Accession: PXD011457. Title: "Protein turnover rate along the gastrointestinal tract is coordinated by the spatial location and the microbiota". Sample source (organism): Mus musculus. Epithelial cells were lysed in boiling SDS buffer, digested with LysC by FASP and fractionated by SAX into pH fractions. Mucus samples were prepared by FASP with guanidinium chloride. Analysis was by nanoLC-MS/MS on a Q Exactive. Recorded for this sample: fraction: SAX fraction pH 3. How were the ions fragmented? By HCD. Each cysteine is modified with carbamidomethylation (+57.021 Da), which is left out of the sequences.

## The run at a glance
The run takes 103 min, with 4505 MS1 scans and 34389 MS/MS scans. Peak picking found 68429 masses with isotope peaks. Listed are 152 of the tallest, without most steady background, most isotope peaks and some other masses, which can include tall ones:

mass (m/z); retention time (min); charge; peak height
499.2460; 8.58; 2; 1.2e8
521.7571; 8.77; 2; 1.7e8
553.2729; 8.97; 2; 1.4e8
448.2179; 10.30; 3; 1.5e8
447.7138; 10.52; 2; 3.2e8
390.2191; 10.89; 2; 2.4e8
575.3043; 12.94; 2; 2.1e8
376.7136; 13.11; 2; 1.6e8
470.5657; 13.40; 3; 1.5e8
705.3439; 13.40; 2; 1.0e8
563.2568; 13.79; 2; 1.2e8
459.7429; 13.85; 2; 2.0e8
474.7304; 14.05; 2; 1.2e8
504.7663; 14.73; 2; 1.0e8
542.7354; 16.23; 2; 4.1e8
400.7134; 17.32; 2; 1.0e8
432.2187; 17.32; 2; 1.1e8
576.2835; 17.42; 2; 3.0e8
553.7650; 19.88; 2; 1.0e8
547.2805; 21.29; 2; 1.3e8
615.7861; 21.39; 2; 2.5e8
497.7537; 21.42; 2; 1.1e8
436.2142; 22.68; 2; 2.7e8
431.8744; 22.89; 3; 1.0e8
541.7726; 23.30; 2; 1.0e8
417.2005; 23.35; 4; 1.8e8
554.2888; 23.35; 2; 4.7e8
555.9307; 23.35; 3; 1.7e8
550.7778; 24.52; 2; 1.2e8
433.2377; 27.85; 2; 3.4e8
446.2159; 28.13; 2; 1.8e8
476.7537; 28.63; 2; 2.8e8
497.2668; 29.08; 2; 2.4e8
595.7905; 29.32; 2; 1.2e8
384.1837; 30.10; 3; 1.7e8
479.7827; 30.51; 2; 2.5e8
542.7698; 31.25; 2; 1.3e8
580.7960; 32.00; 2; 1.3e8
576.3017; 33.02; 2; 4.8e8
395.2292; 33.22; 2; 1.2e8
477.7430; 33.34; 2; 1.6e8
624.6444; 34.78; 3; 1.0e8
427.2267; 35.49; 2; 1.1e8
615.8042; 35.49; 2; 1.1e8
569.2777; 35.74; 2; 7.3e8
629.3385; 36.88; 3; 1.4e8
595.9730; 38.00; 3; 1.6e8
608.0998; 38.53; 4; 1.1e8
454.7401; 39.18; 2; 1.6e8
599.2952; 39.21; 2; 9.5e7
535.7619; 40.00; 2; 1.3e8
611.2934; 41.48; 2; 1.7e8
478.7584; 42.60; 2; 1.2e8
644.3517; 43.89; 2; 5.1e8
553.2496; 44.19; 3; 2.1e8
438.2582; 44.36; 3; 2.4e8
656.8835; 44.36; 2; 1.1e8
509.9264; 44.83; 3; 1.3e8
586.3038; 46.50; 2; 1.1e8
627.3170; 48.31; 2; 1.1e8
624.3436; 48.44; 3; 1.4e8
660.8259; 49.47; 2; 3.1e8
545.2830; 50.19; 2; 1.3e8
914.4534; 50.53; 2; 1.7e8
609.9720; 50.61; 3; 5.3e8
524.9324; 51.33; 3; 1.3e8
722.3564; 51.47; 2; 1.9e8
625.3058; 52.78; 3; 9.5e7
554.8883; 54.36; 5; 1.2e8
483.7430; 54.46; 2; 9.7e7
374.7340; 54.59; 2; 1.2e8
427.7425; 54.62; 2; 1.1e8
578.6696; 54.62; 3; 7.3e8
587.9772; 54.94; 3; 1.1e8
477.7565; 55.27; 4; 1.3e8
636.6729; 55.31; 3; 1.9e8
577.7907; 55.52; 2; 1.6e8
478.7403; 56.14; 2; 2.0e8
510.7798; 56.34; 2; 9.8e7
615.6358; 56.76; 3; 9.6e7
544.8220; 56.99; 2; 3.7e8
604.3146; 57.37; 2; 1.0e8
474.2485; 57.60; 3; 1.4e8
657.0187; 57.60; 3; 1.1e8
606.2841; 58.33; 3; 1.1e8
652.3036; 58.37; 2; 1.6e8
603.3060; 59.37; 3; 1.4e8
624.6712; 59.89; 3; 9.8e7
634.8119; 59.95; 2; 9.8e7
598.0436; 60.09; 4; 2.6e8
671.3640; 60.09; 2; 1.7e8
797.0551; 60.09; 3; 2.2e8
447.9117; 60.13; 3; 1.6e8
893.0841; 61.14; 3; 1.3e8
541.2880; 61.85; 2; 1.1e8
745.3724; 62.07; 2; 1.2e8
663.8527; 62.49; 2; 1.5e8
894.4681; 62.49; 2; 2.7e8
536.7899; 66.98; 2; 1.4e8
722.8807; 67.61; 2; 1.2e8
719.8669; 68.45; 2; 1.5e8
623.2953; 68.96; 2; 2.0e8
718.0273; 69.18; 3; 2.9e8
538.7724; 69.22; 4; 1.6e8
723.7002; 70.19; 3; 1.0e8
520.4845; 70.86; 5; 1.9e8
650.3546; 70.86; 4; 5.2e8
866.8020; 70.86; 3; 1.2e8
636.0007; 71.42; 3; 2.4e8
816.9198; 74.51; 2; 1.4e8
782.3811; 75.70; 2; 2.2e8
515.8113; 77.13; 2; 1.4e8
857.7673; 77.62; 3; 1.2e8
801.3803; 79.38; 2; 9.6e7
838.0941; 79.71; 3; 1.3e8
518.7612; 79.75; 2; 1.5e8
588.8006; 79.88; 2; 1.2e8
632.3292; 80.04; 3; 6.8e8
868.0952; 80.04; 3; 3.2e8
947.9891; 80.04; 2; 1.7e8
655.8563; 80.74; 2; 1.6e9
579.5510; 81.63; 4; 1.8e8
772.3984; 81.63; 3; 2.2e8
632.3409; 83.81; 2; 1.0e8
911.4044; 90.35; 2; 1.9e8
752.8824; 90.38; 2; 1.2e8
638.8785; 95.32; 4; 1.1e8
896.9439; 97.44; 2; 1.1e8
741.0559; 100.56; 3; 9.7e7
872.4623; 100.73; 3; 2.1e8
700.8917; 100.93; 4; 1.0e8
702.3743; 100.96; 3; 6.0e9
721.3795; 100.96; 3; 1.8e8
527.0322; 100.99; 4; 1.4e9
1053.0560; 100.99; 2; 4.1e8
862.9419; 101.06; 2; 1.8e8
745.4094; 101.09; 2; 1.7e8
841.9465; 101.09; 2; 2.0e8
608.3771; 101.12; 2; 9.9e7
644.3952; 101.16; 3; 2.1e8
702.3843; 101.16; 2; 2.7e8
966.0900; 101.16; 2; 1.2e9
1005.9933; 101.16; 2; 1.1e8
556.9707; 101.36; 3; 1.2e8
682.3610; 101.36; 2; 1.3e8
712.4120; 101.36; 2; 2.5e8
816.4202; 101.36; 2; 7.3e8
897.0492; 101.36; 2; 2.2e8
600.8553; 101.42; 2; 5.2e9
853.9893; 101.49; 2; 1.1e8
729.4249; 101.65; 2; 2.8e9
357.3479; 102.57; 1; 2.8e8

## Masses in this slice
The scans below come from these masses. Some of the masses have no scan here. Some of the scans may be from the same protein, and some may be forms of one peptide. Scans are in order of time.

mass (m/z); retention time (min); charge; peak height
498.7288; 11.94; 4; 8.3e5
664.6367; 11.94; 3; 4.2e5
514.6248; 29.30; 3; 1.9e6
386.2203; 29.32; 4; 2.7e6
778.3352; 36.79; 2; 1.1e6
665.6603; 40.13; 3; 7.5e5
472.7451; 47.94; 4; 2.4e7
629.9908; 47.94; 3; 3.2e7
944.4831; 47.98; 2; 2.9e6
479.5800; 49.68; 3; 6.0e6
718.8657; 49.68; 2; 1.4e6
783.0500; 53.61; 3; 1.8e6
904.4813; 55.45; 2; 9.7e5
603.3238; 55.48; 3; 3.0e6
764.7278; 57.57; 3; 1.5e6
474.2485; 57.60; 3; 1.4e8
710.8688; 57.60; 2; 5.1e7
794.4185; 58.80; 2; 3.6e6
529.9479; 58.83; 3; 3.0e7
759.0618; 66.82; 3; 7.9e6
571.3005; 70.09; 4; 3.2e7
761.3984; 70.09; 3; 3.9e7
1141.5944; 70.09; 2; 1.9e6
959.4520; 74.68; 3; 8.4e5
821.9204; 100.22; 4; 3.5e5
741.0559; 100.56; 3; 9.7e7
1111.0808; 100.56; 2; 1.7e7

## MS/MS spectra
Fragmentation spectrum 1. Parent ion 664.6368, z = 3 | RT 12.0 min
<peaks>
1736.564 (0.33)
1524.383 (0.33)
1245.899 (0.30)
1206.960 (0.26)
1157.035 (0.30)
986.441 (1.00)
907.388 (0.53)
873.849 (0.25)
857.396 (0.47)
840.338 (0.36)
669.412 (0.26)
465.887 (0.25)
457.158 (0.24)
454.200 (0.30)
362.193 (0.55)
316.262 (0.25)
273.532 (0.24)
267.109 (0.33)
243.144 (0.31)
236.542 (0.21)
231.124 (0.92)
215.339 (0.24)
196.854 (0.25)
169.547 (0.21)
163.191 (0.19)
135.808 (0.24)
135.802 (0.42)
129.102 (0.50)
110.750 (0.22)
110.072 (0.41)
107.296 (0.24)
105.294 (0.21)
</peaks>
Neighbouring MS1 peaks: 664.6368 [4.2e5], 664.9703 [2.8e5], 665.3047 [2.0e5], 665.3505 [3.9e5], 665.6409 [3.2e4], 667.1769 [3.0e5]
Peak labels: y7 (857.40); y8 +E (986.44); b2 +NK (243.14); b8 (907.39); b8++ (454.20); y1-H2O (129.10); b3-H2O (362.19); int(PDED) (457.16); H immonium (110.07)
Putative peptide: NKHPDEDAVESEEHEVK
Estimated confidence: 90%
From: Serine/threonine-protein phosphatase 4 regulatory subunit 2 (Ppp4r2, Q0VGB7)

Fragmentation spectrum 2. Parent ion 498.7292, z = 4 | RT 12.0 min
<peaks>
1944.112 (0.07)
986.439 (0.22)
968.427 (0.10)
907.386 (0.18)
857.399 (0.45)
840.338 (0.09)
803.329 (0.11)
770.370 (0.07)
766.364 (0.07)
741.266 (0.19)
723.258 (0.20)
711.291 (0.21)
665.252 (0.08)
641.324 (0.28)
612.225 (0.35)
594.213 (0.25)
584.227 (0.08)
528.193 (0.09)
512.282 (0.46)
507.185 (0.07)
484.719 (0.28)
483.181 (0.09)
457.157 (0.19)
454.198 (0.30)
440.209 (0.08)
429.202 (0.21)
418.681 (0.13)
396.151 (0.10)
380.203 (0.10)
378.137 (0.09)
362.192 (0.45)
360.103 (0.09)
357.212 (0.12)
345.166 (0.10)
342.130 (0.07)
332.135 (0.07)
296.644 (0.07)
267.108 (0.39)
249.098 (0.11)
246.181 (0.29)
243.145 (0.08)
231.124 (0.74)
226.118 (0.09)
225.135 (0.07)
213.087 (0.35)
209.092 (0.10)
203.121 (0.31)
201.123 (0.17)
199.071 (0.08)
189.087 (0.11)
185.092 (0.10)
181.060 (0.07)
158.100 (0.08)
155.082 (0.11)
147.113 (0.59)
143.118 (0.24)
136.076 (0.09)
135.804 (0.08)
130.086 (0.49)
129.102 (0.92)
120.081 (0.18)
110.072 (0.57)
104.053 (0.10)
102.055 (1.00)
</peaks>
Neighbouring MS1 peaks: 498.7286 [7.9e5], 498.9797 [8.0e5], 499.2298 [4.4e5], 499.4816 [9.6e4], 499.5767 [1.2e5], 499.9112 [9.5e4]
Same neutral mass as scan 1, at another charge and at about the same time. Shared peaks include scan 1's b2, b8, b8++, y7 and y8.
Peak labels: y1 +K (147.11); y2 +V (246.18); y4 +HE (512.28); y5 +E (641.32); y6 +E (770.37); y7 +S (857.40); y7++ (429.20); y8 +E (986.44); b2 +NK (243.15); b3 +H (380.20); b5++ +PD (296.64); b7++ +ED (418.68); b8 +A (907.39); b8++ (454.20); y1-H2O (129.10); y1-NH3 (130.09); y3-H2O (357.21); y8-H2O (968.43); y8-H2O++ (484.72); b2-H2O (225.14); b2-NH3 (226.12); b3-H2O (362.19); int(PD-CO) (185.09); int(PD) (213.09); int(EH-H2O) (249.10); int(EH) (267.11); int(PDE) (342.13); int(DED) (360.10); int(EEH-H2O) (378.14); int(EEH) (396.15); int(PDED) (457.16); int(SEEH) (483.18); int(PDEDA) (528.19); E immonium (102.06); H immonium (110.07)
Putative peptide: NKHPDEDAVESEEHEVK
Estimated confidence: 99%
From: Serine/threonine-protein phosphatase 4 regulatory subunit 2 (Ppp4r2, Q0VGB7)

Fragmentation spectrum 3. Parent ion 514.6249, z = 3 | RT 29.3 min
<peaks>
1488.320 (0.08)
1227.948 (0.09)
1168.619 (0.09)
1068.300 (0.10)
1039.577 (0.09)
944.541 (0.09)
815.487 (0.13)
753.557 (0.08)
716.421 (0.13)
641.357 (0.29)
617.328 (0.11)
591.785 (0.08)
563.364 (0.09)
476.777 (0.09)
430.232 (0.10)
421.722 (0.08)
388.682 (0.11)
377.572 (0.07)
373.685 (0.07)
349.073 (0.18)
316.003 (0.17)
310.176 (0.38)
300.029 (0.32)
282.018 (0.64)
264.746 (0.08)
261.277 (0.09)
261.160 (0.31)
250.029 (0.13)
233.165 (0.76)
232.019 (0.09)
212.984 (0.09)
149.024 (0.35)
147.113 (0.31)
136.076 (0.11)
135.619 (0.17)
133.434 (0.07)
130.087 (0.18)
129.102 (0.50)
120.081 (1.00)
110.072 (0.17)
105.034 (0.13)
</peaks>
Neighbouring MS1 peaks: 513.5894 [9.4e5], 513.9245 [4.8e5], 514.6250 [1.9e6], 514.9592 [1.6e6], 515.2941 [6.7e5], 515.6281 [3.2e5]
Peak labels: y1 +K (147.11); y2 +Y (310.18); y5 +RHL (716.42); y6 +V (815.49); y7++ +H (476.78); y8 +S (1039.58); y9 +E (1168.62); y10++ +L (641.36); b2 +IF (261.16); y1-H2O (129.10); y1-NH3 (130.09); a2 (233.17); H immonium (110.07); F immonium (120.08); Y immonium (136.08)
Putative peptide: IFLESHVRHLYK
Estimated confidence: 99%
From: Cullin-2 (Cul2, Q9D4H8)

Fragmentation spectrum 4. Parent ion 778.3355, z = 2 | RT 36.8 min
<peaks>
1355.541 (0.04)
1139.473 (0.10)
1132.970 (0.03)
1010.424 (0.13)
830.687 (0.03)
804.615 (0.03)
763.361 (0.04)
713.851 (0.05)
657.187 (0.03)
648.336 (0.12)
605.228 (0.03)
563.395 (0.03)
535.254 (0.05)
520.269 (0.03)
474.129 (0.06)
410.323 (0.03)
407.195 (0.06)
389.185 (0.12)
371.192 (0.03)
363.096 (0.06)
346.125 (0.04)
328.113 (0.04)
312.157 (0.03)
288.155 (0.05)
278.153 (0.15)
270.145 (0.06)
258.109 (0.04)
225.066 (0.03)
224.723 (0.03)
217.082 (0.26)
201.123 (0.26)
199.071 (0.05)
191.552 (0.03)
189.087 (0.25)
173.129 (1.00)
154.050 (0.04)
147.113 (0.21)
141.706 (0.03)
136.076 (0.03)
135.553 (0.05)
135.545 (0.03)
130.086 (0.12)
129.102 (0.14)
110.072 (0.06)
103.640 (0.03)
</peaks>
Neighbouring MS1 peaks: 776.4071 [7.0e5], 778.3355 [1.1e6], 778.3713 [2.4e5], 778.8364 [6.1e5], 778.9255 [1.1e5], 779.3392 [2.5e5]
Peak labels: y1 +K (147.11); y2 +M (278.15); y3 +E (407.20); y4 +Q (535.25); y5 +L (648.34); y6 +D (763.36); y8 +SC (1010.42); y9 +E (1139.47); y11 +SE (1355.54); b2 +SL (201.12); b3 +S (288.16); y1-H2O (129.10); y1-NH3 (130.09); y3-H2O (389.19); b3-H2O (270.15); a2 (173.13); int(SE-CO) (189.09); int(SE-H2O) (199.07); int(SE) (217.08); int(QE) (258.11); int(SEE-H2O) (328.11); int(SEE) (346.13); int(SCD) (363.10); int(LQE) (371.19)
Putative peptide: SLSEESCDLQEMK
Estimated confidence: 99%
From: NLR family CARD domain-containing protein 4 (Nlrc4, Q3UP24)

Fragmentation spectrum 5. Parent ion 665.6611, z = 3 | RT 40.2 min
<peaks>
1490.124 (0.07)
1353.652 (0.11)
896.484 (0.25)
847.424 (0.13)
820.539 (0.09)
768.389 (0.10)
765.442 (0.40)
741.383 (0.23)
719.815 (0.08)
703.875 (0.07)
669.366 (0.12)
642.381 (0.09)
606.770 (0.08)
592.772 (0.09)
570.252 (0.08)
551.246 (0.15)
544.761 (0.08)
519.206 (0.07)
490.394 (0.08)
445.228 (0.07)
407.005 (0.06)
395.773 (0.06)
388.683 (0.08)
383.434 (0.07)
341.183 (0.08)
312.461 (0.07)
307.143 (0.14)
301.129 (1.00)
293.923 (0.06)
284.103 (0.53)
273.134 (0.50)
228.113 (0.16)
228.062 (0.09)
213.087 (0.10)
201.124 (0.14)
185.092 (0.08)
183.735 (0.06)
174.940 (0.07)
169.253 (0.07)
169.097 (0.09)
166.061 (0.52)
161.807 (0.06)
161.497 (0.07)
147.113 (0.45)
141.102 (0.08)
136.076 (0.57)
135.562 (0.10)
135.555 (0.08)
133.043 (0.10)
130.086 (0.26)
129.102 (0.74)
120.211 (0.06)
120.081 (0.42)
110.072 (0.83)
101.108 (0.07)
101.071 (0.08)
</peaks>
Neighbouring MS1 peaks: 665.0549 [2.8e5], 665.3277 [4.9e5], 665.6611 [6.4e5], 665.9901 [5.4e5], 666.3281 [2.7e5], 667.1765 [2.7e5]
Peak labels: y1 +K (147.11); y6 (765.44); y7 +M (896.48); y13++ (741.38); y15++ +PD (847.42); b2 +YH (301.13); y1-H2O (129.10); y1-NH3 (130.09); y2-NH3 (201.12); a2 (273.13); int(PD-CO) (185.09); int(PD) (213.09); int(PDK) (341.18); int(PDKGGD) (570.25); K immonium (101.11); H immonium (110.07); F immonium (120.08); Y immonium (136.08)
Putative peptide: YHPDKGGDEVMFMRIAK selected as M+1
Estimated confidence: 90%
From: Translocation protein SEC63 homolog (Sec63, Q8VHE0)

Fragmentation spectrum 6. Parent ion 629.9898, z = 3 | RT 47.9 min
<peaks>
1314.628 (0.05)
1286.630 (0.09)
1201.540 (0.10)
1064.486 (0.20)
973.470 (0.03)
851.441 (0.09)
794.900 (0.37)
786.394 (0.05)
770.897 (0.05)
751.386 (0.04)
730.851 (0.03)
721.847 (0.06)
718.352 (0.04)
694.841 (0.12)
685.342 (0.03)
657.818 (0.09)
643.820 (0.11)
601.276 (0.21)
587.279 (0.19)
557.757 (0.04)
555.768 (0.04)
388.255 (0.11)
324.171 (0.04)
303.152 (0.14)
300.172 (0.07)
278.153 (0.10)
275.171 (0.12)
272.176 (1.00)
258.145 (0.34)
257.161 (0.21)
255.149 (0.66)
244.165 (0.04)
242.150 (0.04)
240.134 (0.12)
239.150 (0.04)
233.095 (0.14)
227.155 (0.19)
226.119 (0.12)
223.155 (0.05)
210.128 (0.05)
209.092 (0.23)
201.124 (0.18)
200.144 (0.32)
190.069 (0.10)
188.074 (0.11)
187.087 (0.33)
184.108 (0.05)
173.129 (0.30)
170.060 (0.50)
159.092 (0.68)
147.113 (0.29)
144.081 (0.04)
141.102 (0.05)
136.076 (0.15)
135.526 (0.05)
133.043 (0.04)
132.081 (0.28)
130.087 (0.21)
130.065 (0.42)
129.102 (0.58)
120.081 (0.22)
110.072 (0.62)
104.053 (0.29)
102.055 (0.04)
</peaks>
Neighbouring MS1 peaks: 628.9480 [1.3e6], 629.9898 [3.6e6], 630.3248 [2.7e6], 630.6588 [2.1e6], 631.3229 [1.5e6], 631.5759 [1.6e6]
Peak labels: y1 +K (147.11); y2 +Q (275.17); y3 +L (388.26); y5 +CH (685.34); y11++ (694.84); y12++ +I (751.39); y13++ +S (794.90); y14++ +I (851.44); b2 +WI (300.17); y1-H2O (129.10); y1-NH3 (130.09); y2-H2O (257.16); y2-NH3 (258.15); y13-NH3++ (786.39); a2 (272.18); E immonium (102.06); M immonium (104.05); H immonium (110.07); C(cam) immonium (133.04); W immonium (159.09)
Putative peptide: WISIMTERSVCHLQK
Estimated confidence: 99%
From: Annexin A2 (Anxa2, P07356)

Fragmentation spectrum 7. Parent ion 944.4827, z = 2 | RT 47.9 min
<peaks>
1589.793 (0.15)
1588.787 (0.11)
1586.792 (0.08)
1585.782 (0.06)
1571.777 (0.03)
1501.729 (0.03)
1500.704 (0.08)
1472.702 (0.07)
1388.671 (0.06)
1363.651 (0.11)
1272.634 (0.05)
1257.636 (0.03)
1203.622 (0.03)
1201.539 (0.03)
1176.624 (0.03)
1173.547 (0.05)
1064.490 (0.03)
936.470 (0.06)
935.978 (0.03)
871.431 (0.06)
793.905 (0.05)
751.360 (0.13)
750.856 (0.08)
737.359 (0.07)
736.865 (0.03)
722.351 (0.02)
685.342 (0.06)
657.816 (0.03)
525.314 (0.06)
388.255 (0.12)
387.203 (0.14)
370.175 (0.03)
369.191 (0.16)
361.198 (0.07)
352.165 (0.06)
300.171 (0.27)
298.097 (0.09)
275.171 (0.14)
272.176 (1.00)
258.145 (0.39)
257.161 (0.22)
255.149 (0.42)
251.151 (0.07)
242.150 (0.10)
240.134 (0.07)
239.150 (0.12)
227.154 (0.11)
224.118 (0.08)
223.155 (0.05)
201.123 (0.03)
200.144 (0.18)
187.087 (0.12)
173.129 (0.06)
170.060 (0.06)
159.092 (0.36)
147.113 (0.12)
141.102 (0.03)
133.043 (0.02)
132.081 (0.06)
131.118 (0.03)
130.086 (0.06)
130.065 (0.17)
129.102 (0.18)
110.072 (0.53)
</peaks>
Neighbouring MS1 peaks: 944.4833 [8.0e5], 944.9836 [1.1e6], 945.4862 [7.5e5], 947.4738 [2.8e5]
The same neutral mass as scan 6, in a different charge state and at about the same time. Shared peaks include that scan's b2, y1, y2, y3 and y5.
Peak labels: y1 +K (147.11); y2 +Q (275.17); y3 +L (388.26); y4 +H (525.31); y5 +C (685.34); y10 (1257.64); y11 +M (1388.67); y13 +SI (1588.79); b2 +WI (300.17); b3 +S (387.20); b10 (1203.62); b11 +C (1363.65); b12 +H (1500.70); b12++ (750.86); y1-H2O (129.10); y1-NH3 (130.09); y2-H2O (257.16); y2-NH3 (258.15); y13-NH3 (1571.78); b3-H2O (369.19); a2 (272.18); precursor-NH3++ (935.98); int(IS-CO) (173.13); int(IS) (201.12); int(HL-CO) (223.16); int(LQ) (242.15); int(HL) (251.15); int(CH) (298.10); H immonium (110.07); C(cam) immonium (133.04); W immonium (159.09); b12++ 13C (751.36); y13 13C (1589.79)
Putative peptide: WISIMTERSVCHLQK
Estimated confidence: 99%
From: Annexin A2 (Anxa2, P07356)

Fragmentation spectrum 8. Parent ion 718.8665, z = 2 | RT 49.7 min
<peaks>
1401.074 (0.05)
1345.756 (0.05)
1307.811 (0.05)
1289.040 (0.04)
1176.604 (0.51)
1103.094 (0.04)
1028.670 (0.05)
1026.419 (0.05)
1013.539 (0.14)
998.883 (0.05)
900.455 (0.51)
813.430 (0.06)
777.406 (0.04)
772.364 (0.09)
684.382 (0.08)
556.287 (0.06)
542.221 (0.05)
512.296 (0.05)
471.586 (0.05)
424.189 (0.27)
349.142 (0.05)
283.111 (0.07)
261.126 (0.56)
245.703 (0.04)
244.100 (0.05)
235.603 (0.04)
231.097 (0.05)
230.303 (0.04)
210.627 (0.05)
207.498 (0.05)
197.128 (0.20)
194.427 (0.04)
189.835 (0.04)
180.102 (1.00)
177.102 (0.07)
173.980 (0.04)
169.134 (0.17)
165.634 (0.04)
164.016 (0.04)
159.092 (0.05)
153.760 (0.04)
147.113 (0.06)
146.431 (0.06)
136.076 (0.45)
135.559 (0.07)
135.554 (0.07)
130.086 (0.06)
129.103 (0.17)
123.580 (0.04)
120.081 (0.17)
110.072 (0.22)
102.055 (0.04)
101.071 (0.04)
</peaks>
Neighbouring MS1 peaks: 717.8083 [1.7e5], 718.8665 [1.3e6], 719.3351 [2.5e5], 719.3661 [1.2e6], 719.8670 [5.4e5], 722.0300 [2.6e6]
Peak labels: y1 +K (147.11); y5 (684.38); y6 +E (813.43); y7 +S (900.46); y8 +L (1013.54); y9 +Y (1176.60); b2 +IM(ox) (261.13); b3 +Y (424.19); y1-H2O (129.10); y1-NH3 (130.09); b2-CH4SO (197.13); E immonium (102.06); F immonium (120.08); Y immonium (136.08)
Putative peptide: IM(ox)YLSEAYFRK
Estimated confidence: 99%
From: Sulfide:quinone oxidoreductase, mitochondrial (Sqor, Q9R112)

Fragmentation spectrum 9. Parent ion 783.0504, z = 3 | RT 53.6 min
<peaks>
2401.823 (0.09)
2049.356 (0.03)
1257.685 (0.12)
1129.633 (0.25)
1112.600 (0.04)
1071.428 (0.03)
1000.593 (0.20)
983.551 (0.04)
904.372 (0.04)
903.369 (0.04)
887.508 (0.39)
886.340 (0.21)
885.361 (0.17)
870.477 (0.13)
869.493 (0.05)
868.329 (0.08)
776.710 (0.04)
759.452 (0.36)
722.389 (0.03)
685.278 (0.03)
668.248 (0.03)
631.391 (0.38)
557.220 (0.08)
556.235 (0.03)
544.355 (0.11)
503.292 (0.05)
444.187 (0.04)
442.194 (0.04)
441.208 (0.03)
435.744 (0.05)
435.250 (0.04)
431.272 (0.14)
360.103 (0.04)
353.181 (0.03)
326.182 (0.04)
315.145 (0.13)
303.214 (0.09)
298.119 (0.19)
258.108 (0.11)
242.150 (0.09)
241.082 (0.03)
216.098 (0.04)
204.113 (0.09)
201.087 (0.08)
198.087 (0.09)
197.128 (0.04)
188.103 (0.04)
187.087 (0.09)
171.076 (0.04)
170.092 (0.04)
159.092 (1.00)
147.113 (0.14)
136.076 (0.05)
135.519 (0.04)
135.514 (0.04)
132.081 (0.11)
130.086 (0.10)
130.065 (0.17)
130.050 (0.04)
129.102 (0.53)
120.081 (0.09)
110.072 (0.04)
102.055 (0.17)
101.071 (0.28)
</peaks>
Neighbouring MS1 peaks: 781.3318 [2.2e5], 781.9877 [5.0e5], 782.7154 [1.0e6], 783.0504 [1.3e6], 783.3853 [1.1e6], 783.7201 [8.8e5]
Peak labels: y1 +K (147.11); y2 +R (303.21); y3 +Q (431.27); y4 +I (544.36); y5 +S (631.39); y6 +Q (759.45); y7 +Q (887.51); y8 +L (1000.59); y9 +E (1129.63); y10 +Q (1257.69); y11++ +W (722.39); b2 +QS (216.10); b8 (903.37); y1-H2O (129.10); y1-NH3 (130.09); y7-H2O (869.49); y7-NH3 (870.48); y7-H2O++ (435.25); y7-NH3++ (435.74); y9-NH3 (1112.60); b2-H2O (198.09); b3-H2O (326.18); b4-H2O (441.21); b4-NH3 (442.19); b5-H2O (556.24); b5-NH3 (557.22); b6-H2O (685.28); b8-H2O (885.36); b8-NH3 (886.34); b9-H2O (1071.43); a1 (101.07); a2 (188.10); precursor-H2O+++ (776.71); int(EA) (201.09); int(LQ) (242.15); int(QE) (258.11); int(WQ) (315.15); int(DDE) (360.10); int(EWQ) (444.19); E immonium (102.06); W immonium (159.09); b8 13C (904.37)
Putative peptide: QSKDDEAEWQELQQSIQRK selected as M+1
Estimated confidence: 99%
From: Translocation protein SEC63 homolog (Sec63, Q8VHE0)

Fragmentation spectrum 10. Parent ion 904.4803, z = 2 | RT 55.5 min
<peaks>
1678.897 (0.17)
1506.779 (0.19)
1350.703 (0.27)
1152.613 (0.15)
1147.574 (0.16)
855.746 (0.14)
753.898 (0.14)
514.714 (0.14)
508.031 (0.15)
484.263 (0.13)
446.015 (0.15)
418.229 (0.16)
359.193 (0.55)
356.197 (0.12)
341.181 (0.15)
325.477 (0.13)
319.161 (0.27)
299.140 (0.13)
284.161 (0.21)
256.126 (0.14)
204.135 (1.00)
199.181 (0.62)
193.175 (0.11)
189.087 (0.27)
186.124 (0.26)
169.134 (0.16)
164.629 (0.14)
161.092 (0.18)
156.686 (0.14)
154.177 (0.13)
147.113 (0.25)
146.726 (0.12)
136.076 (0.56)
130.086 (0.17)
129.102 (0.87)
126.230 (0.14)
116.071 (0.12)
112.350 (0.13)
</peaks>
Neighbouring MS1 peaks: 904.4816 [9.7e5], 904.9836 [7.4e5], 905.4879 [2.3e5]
Peak labels: y1 +K (147.11); y2 +G (204.14); y3 +D (319.16); y4 +V (418.23); y12 (1350.70); y14 +GV (1506.78); y14++ (753.90); b2 +ST (189.09); b4 +IG (359.19); y1-H2O (129.10); y1-NH3 (130.09); y2-H2O (186.12); b3-H2O (284.16); b4-H2O (341.18); a2 (161.09)
Putative peptide: STIGVEFATRSIQVDGK
Estimated confidence: 99%
From: Ras-related protein Rab-11B (Rab11b, P46638) (or a close relative)

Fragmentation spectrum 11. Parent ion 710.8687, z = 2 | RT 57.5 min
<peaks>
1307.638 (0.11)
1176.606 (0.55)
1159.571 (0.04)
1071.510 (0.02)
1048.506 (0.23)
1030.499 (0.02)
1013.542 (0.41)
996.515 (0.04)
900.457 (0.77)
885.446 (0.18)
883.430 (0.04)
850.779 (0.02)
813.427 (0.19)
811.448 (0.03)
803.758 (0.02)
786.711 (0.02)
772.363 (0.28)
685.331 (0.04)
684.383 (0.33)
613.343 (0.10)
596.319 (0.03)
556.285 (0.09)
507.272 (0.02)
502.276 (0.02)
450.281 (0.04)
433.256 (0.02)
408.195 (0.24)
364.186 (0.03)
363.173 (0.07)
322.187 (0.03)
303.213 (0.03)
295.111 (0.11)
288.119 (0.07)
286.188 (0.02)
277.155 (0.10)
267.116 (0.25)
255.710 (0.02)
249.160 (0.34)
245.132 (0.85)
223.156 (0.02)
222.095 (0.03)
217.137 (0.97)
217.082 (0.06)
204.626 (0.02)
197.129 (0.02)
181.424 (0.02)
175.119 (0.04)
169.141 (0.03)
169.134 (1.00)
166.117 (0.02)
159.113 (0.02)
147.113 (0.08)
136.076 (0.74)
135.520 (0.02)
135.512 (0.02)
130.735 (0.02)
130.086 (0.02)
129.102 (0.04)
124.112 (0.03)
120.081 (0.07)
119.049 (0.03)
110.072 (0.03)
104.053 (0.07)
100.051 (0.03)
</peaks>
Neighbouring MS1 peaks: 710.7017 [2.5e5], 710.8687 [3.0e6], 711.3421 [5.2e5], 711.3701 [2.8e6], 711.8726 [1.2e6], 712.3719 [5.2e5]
Against scan 8, the neutral mass is about 16.00 Da lighter. Recurring here: scan 8's y1, y5, y6, y7, y8 and y9. Shifted by that mass: scan 8's b2 to 245.13, b3 to 408.20.
Peak labels: y1 +K (147.11); y2 +R (303.21); y3 +F (450.28); y4 +Y (613.34); y5 +A (684.38); y6 +E (813.43); y7 +S (900.46); y8 +L (1013.54); y8++ (507.27); y9 +Y (1176.61); y10 +M (1307.64); b2 +IM (245.13); b3 +Y (408.20); y1-H2O (129.10); y1-NH3 (130.09); y2-NH3 (286.19); y3-NH3 (433.26); y4-NH3 (596.32); y7-NH3 (883.43); y8-NH3 (996.52); y9-NH3 (1159.57); a2 (217.14); int(SE) (217.08); int(YL-CO) (249.16); int(MY-CO) (267.12); int(YL) (277.16); int(SEA) (288.12); int(MY) (295.11); int(YLS) (364.19); M immonium (104.05); F immonium (120.08); Y immonium (136.08)
Putative peptide: IMYLSEAYFRK
Estimated confidence: 99%
From: Sulfide:quinone oxidoreductase, mitochondrial (Sqor, Q9R112)

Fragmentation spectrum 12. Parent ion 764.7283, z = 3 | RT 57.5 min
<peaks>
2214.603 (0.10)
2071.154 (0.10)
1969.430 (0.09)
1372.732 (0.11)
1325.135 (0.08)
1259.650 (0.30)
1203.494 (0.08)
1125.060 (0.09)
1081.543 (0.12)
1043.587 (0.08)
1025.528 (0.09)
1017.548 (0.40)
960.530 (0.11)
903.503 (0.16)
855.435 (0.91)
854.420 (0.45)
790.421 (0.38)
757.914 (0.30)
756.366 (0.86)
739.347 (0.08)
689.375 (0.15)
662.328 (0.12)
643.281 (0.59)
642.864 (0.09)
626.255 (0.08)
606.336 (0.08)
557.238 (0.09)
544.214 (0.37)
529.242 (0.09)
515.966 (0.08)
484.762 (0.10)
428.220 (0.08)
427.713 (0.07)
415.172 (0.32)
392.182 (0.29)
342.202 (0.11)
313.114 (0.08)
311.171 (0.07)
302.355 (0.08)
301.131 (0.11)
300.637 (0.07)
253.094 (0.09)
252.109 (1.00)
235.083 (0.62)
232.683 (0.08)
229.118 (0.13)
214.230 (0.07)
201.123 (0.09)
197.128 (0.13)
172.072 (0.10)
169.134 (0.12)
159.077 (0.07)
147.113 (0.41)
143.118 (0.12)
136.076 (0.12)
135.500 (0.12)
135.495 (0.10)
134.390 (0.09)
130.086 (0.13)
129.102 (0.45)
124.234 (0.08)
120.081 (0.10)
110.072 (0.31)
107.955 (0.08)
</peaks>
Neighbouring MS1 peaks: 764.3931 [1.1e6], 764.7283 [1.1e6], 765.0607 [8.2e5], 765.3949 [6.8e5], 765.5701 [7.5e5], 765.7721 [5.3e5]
Peak labels: y1 +K (147.11); y5 (606.34); y7 +TM(ox) (854.42); y7++ (427.71); y10 +GGI (1081.54); y14++ (662.33); b2 +NH (252.11); b3 +Y (415.17); b4 +E (544.21); b5 +V (643.28); b6 +L (756.37); b7 +V (855.44); b7++ (428.22); b8++ +L (484.76); y1-H2O (129.10); y1-NH3 (130.09); y6-CH4SO (689.38); y7-CH4SO (790.42); y8-CH4SO (903.50); y9-CH4SO (960.53); y10-CH4SO (1017.55); y14-CH4SO (1259.65); y15-CH4SO (1372.73); b2-NH3 (235.08); b5-NH3 (626.26); b6-NH3 (739.35); int(GGG) (172.07); int(EV-CO) (201.12); int(EV) (229.12); int(HY) (301.13); int(EVL) (342.20); int(YEV) (392.18); int(HYEV) (529.24); H immonium (110.07); Y immonium (136.08)
Putative peptide: NHYEVLVLGGGAGGITM(ox)ATRMK selected as M+1
Estimated confidence: 95%
From: Sulfide:quinone oxidoreductase, mitochondrial (Sqor, Q9R112)

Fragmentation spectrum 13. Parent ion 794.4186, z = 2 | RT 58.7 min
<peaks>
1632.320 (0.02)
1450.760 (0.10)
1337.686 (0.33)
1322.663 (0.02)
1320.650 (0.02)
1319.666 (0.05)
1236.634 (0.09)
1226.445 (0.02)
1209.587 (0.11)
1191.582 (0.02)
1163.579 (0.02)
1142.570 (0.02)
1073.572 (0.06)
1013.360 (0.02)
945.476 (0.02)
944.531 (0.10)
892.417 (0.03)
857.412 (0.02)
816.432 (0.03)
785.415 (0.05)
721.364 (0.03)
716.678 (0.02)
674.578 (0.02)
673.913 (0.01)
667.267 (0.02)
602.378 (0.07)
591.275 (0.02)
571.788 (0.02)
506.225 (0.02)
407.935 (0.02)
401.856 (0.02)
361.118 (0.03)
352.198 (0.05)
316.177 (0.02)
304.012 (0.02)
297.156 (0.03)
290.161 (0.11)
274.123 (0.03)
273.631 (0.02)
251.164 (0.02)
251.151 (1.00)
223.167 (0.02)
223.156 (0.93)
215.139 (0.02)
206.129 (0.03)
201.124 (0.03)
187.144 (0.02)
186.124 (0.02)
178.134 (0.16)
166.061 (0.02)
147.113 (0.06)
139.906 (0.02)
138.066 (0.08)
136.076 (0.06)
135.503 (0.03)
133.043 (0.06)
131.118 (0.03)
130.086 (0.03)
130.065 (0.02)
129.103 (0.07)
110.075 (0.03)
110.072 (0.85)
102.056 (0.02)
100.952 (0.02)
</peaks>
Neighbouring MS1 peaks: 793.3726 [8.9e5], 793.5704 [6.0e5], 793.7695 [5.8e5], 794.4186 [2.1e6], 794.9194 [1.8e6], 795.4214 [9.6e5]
Peak labels: y1 +K (147.11); y4 +RWL (602.38); y7 +NVE (944.53); y8 +E (1073.57); y9 +Y (1236.63); y10 +T (1337.69); y11 +L (1450.76); b2 +HL (251.15); b3 +T (352.20); b7 (857.41); b9 +ER (1142.57); b9++ (571.79); b11++ +WL (721.36); y1-H2O (129.10); y1-NH3 (130.09); y10-H2O (1319.67); y10-NH3 (1320.65); a2 (223.16); precursor-H2O++ (785.42); int(LT-CO) (187.14); int(LT) (215.14); int(YENV) (506.23); E immonium (102.06); H immonium (110.07); Y immonium (136.08)
Putative peptide: HLTYENVERWLK
Estimated confidence: 99%
From: Ras-related protein Rab-11B (Rab11b, P46638) (or a close relative)

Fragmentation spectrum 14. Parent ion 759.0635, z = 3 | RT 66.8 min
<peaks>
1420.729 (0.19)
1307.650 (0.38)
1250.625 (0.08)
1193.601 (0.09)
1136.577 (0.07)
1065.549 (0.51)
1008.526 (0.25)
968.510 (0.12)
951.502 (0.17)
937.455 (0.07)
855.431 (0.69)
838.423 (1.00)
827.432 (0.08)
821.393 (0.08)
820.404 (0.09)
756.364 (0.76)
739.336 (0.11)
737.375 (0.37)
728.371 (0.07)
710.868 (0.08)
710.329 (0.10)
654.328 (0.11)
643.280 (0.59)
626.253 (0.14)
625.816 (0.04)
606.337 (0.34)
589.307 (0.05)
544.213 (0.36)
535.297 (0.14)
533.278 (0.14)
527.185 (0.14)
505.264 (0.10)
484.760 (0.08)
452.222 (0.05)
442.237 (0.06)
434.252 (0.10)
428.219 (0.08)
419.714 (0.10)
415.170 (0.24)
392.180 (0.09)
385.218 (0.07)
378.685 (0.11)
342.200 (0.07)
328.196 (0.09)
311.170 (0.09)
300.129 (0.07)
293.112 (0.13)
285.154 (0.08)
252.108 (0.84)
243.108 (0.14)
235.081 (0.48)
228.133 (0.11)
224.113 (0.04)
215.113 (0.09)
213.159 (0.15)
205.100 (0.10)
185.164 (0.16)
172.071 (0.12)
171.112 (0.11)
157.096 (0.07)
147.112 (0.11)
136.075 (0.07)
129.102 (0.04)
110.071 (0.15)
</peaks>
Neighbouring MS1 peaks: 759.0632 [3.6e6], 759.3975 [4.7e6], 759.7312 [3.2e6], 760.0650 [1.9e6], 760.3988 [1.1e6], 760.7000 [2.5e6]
Peak labels: y1 +K (147.11); y3 +RM (434.25); y4 +T (535.30); y5 +A (606.34); y6 +M (737.38); y7 +T (838.42); y7++ (419.71); y8 +I (951.50); y9 +G (1008.53); y10 +G (1065.55); y10++ (533.28); y11 +A (1136.58); y12 +G (1193.60); y13 +G (1250.63); y13++ (625.82); y14 +G (1307.65); y14++ (654.33); y15 +L (1420.73); y15++ (710.87); b2 +NH (252.11); b3 +Y (415.17); b4 +E (544.21); b5 +V (643.28); b6 +L (756.36); b6++ (378.69); b7 +V (855.43); b7++ (428.22); b8 +L (968.51); b8++ (484.76); y1-H2O (129.10); y5-NH3 (589.31); y7-H2O (820.40); y7-NH3 (821.39); b2-NH3 (235.08); b4-NH3 (527.19); b5-NH3 (626.25); b6-NH3 (739.34); a2 (224.11); a6 (728.37); a7 (827.43); int(LG) (171.11); int(GGG) (172.07); int(VL-CO) (185.16); int(VL) (213.16); int(LGG) (228.13); int(GGGA) (243.11); int(LGGG) (285.15); int(YE) (293.11); int(EVL) (342.20); int(YEV) (392.18); int(YEVL) (505.26); H immonium (110.07); Y immonium (136.08)
Putative peptide: NHYEVLVLGGGAGGITMATRMK
Estimated confidence: 99%
From: Sulfide:quinone oxidoreductase, mitochondrial (Sqor, Q9R112)

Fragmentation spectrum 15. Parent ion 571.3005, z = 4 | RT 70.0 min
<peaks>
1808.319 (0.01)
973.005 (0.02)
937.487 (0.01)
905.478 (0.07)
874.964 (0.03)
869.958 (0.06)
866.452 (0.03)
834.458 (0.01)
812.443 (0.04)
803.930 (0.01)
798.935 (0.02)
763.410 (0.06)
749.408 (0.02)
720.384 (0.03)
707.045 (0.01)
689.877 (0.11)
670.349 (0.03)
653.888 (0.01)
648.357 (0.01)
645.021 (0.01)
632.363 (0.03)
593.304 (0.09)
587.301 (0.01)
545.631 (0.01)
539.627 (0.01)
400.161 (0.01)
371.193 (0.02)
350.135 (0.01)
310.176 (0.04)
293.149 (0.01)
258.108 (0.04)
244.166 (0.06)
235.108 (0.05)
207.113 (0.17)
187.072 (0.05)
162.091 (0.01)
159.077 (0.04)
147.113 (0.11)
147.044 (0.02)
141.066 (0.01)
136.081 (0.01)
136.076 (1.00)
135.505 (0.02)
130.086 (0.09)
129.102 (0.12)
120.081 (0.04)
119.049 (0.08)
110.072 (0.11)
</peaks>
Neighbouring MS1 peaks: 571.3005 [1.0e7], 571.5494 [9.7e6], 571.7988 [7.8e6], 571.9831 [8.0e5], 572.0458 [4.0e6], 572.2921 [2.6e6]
Peak labels: y1 +K (147.11); y2 +Y (310.18); y11++ (689.88); y14++ +QEI (874.96); y16+++ +AL (645.02); y18+++ +AD (707.05); b2 +YA (235.11); b3 +D (350.14); b15+++ (587.30); y1-H2O (129.10); y1-NH3 (130.09); y2-NH3 (293.15); y14-NH3++ (866.45); a2 (207.11); int(AD-CO) (159.08); int(AD) (187.07); int(QE) (258.11); int(LQE) (371.19); Y immonium (136.08)
Putative peptide: YADALQEIIRERDVSVNYK
Estimated confidence: 90%
From: Sulfide:quinone oxidoreductase, mitochondrial (Sqor, Q9R112)

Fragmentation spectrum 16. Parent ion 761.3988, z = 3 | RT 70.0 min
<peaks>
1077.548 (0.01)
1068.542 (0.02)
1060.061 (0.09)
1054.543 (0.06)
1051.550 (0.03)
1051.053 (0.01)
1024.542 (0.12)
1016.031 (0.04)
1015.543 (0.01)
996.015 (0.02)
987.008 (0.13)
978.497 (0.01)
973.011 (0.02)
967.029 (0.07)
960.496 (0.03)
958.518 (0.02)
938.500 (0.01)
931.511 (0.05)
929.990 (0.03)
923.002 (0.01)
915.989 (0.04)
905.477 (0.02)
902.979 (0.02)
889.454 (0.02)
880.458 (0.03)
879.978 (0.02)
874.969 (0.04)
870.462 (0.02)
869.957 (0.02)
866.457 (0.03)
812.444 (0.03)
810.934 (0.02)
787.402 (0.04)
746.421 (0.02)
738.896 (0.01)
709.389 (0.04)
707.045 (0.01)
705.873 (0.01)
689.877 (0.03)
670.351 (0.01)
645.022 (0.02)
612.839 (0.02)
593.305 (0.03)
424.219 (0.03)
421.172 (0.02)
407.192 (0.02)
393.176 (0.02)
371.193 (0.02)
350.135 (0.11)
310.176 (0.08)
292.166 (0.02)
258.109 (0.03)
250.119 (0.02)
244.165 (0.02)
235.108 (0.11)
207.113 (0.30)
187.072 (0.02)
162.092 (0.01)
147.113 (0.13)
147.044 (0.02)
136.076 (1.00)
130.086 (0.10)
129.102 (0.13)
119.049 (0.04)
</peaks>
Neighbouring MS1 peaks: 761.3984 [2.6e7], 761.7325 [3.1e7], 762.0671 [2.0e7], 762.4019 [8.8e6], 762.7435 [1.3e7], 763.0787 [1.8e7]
The same neutral mass as scan 15, in a different charge state and at about the same time. Recurring here: that scan's b2, b3, y1, y2, y11++, y14++, y16+++ and y18+++.
Peak labels: y1 +K (147.11); y2 +Y (310.18); y3 +N (424.22); y6 +VSV (709.39); y11++ (689.88); y12++ +I (746.42); y13++ +E (810.93); y14++ +Q (874.97); y15++ +L (931.51); y16++ +A (967.03); y16+++ (645.02); y17++ +D (1024.54); y18++ +A (1060.06); y18+++ (707.05); b2 +YA (235.11); b3 +D (350.14); b4 +A (421.17); b13++ (787.40); b15++ +VS (880.46); b16++ +V (929.99); b17++ +N (987.01); b18++ +Y (1068.54); y1-H2O (129.10); y1-NH3 (130.09); y2-H2O (292.17); y3-NH3 (407.19); y14-NH3++ (866.46); y15-NH3++ (923.00); y16-NH3++ (958.52); y17-H2O++ (1015.54); y17-NH3++ (1016.03); y18-H2O++ (1051.05); y18-NH3++ (1051.55); b17-NH3++ (978.50); a2 (207.11); a4 (393.18); int(AD) (187.07); int(QE) (258.11); int(LQE) (371.19); Y immonium (136.08)
Putative peptide: YADALQEIIRERDVSVNYK
Estimated confidence: 99%
From: Sulfide:quinone oxidoreductase, mitochondrial (Sqor, Q9R112)

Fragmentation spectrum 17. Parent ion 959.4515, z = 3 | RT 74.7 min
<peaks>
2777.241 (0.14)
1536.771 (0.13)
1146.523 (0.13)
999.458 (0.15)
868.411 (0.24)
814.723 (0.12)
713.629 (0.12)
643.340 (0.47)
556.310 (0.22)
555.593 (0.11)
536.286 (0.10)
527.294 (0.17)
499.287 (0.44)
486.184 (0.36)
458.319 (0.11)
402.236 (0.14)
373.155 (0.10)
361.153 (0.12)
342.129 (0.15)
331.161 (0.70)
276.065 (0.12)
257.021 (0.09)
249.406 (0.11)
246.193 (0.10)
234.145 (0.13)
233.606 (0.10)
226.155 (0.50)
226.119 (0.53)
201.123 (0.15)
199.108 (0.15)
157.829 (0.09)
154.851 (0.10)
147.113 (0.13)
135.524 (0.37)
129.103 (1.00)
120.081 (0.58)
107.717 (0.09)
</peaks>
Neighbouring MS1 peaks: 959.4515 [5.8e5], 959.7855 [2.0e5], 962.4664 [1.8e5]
Peak labels: y1 +K (147.11); y2 +S (234.15); y4 +PA (402.24); y5 +P (499.29); y6 +G (556.31); y7 +S (643.34); b4 (527.29); b7 +PED (868.41); b8 +M (999.46); b9 +F (1146.52); y1-H2O (129.10); int(PED) (342.13); F immonium (120.08)
Putative peptide: ERIQPEDMFVCDINEQDISGPPASK selected as M+1
Estimated confidence: 90%
From: Methylthioribulose-1-phosphate dehydratase (Apip, Q9WVQ5)

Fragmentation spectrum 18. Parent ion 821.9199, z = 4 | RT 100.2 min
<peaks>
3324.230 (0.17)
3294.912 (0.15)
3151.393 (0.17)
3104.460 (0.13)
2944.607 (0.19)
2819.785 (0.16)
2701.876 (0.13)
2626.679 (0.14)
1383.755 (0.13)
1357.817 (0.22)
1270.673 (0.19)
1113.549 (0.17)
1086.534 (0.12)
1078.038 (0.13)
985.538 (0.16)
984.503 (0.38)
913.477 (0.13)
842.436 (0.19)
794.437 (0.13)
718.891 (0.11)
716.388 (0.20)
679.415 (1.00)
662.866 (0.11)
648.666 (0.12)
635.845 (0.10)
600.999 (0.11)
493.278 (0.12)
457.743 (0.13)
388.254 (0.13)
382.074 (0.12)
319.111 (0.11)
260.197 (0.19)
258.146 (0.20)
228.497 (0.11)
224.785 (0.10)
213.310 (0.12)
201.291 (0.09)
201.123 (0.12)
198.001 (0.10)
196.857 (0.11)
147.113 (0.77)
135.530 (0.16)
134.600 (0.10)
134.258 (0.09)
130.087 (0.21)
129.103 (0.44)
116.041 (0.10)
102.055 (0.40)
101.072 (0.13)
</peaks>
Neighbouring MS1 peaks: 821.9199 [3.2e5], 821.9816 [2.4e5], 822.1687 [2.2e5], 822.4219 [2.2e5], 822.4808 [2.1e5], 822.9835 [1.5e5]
Peak labels: y1 +K (147.11); y3 +IQ (388.25); y6 +EAQ (716.39); b7 (842.44); b8 +A (913.48); b9 +A (984.50); b10 +E (1113.55); b19++ (1078.04); y1-H2O (129.10); y1-NH3 (130.09); y2-NH3 (258.15); a2 (201.12); Q immonium (101.07); E immonium (102.06)
Putative peptide: DLERSLQAAEEQLSQSRNVVADQEAQIQK selected as M+1
Estimated confidence: 90%
From: Golgin subfamily A member 1 (Golga1, Q9CW79)

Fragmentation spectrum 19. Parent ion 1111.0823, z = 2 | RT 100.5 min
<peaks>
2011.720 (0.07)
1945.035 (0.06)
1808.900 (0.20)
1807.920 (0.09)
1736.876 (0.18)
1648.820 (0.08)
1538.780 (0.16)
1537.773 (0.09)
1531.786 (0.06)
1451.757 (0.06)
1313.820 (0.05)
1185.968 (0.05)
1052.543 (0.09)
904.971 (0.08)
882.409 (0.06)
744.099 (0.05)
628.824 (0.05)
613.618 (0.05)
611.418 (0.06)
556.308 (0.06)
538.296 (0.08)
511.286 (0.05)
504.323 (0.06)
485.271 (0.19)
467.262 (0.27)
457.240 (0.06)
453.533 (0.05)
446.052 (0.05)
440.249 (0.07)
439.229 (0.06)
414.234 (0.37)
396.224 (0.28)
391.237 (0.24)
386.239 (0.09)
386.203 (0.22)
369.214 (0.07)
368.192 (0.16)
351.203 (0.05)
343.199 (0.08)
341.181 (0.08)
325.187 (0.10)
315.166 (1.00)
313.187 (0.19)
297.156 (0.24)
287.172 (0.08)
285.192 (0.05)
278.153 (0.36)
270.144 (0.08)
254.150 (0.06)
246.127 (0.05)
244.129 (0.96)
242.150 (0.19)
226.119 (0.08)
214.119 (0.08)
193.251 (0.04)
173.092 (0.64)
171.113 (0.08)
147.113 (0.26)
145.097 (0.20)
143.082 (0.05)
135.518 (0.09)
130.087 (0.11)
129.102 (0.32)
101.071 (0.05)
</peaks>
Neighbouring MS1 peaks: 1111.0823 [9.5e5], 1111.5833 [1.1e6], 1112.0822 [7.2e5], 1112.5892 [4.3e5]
Peak labels: y1 +K (147.11); y2 +M (278.15); y3 +I (391.24); y4 +L (504.32); y8 (1052.54); y15 (1736.88); y16 +A (1807.92); b2 +TA (173.09); b3 +A (244.13); b4 +A (315.17); b5 +V (414.23); b6 +A (485.27); b7 +A (556.31); y1-H2O (129.10); y1-NH3 (130.09); y14-NH3 (1648.82); b3-H2O (226.12); b4-H2O (297.16); b5-H2O (396.22); b6-H2O (467.26); b7-H2O (538.30); a2 (145.10); a4 (287.17); a5 (386.24); int(AA) (143.08); int(AV) (171.11); int(AAA) (214.12); int(AAV) (242.15); int(AAAV) (313.19); int(QSGI) (386.20); Q immonium (101.07)
Putative peptide: TAAAVAAQSGILDRTMCLIMK
Estimated confidence: 99%
From: Sulfide:quinone oxidoreductase, mitochondrial (Sqor, Q9R112)

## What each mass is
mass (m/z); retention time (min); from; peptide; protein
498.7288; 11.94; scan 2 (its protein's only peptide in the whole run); NKHPDEDAVESEEHEVK; Ppp4r2 (rests on one peptide)
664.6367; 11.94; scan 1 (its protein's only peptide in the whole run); NKHPDEDAVESEEHEVK; Ppp4r2 (rests on one peptide)
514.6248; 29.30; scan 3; IFLESHVRHLYK; Cul2
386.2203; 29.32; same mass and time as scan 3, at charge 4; IFLESHVRHLYK; Cul2
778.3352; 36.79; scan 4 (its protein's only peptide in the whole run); SLSEESCDLQEMK; Nlrc4 (rests on one peptide)
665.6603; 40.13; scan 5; YHPDKGGDEVMFMRIAK selected as M+1; Sec63
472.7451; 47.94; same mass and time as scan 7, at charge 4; WISIMTERSVCHLQK; Anxa2
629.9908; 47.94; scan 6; WISIMTERSVCHLQK; Anxa2
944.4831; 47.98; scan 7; WISIMTERSVCHLQK; Anxa2
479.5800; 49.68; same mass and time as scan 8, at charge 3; IM(ox)YLSEAYFRK; Sqor
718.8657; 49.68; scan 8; IM(ox)YLSEAYFRK; Sqor
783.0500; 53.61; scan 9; QSKDDEAEWQELQQSIQRK selected as M+1; Sec63
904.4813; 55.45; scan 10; STIGVEFATRSIQVDGK; Rab11b (or a close relative)
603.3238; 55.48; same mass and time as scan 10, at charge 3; STIGVEFATRSIQVDGK; Rab11b (or a close relative)
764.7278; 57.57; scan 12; NHYEVLVLGGGAGGITM(ox)ATRMK selected as M+1; Sqor
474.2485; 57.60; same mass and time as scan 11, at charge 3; IMYLSEAYFRK; Sqor
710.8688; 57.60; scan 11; IMYLSEAYFRK; Sqor
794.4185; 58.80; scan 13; HLTYENVERWLK; Rab11b (or a close relative)
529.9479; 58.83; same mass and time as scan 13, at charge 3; HLTYENVERWLK; Rab11b (or a close relative)
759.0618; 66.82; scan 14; NHYEVLVLGGGAGGITMATRMK; Sqor
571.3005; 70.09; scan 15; YADALQEIIRERDVSVNYK; Sqor
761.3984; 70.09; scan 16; YADALQEIIRERDVSVNYK; Sqor
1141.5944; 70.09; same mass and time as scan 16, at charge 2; YADALQEIIRERDVSVNYK; Sqor
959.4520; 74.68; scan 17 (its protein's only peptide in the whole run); ERIQPEDMFVCDINEQDISGPPASK selected as M+1; Apip (rests on one peptide)
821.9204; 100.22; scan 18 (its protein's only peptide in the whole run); DLERSLQAAEEQLSQSRNVVADQEAQIQK selected as M+1; Golga1 (rests on one peptide)
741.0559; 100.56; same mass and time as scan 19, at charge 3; TAAAVAAQSGILDRTMCLIMK; Sqor
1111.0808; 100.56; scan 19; TAAAVAAQSGILDRTMCLIMK; Sqor

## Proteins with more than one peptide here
- Scans 5 and 9: 2 peptides of Translocation protein SEC63 homolog (Sec63, Q8VHE0). These scans cover residues 131-147 and 605-623 of its 760 residues.
- Scans 8, 11, 12, 14, 15, 16 and 19: 4 peptides of Sulfide:quinone oxidoreductase, mitochondrial (Sqor, Q9R112). These scans cover residues 42-63, 208-218, 242-260 and 345-365 of its 450 residues.
- Scans 10 and 13: 2 peptides of Ras-related protein Rab-11B (Rab11b, P46638). These scans cover residues 42-58 and 96-107 of its 218 residues. Each could also come from a close relative.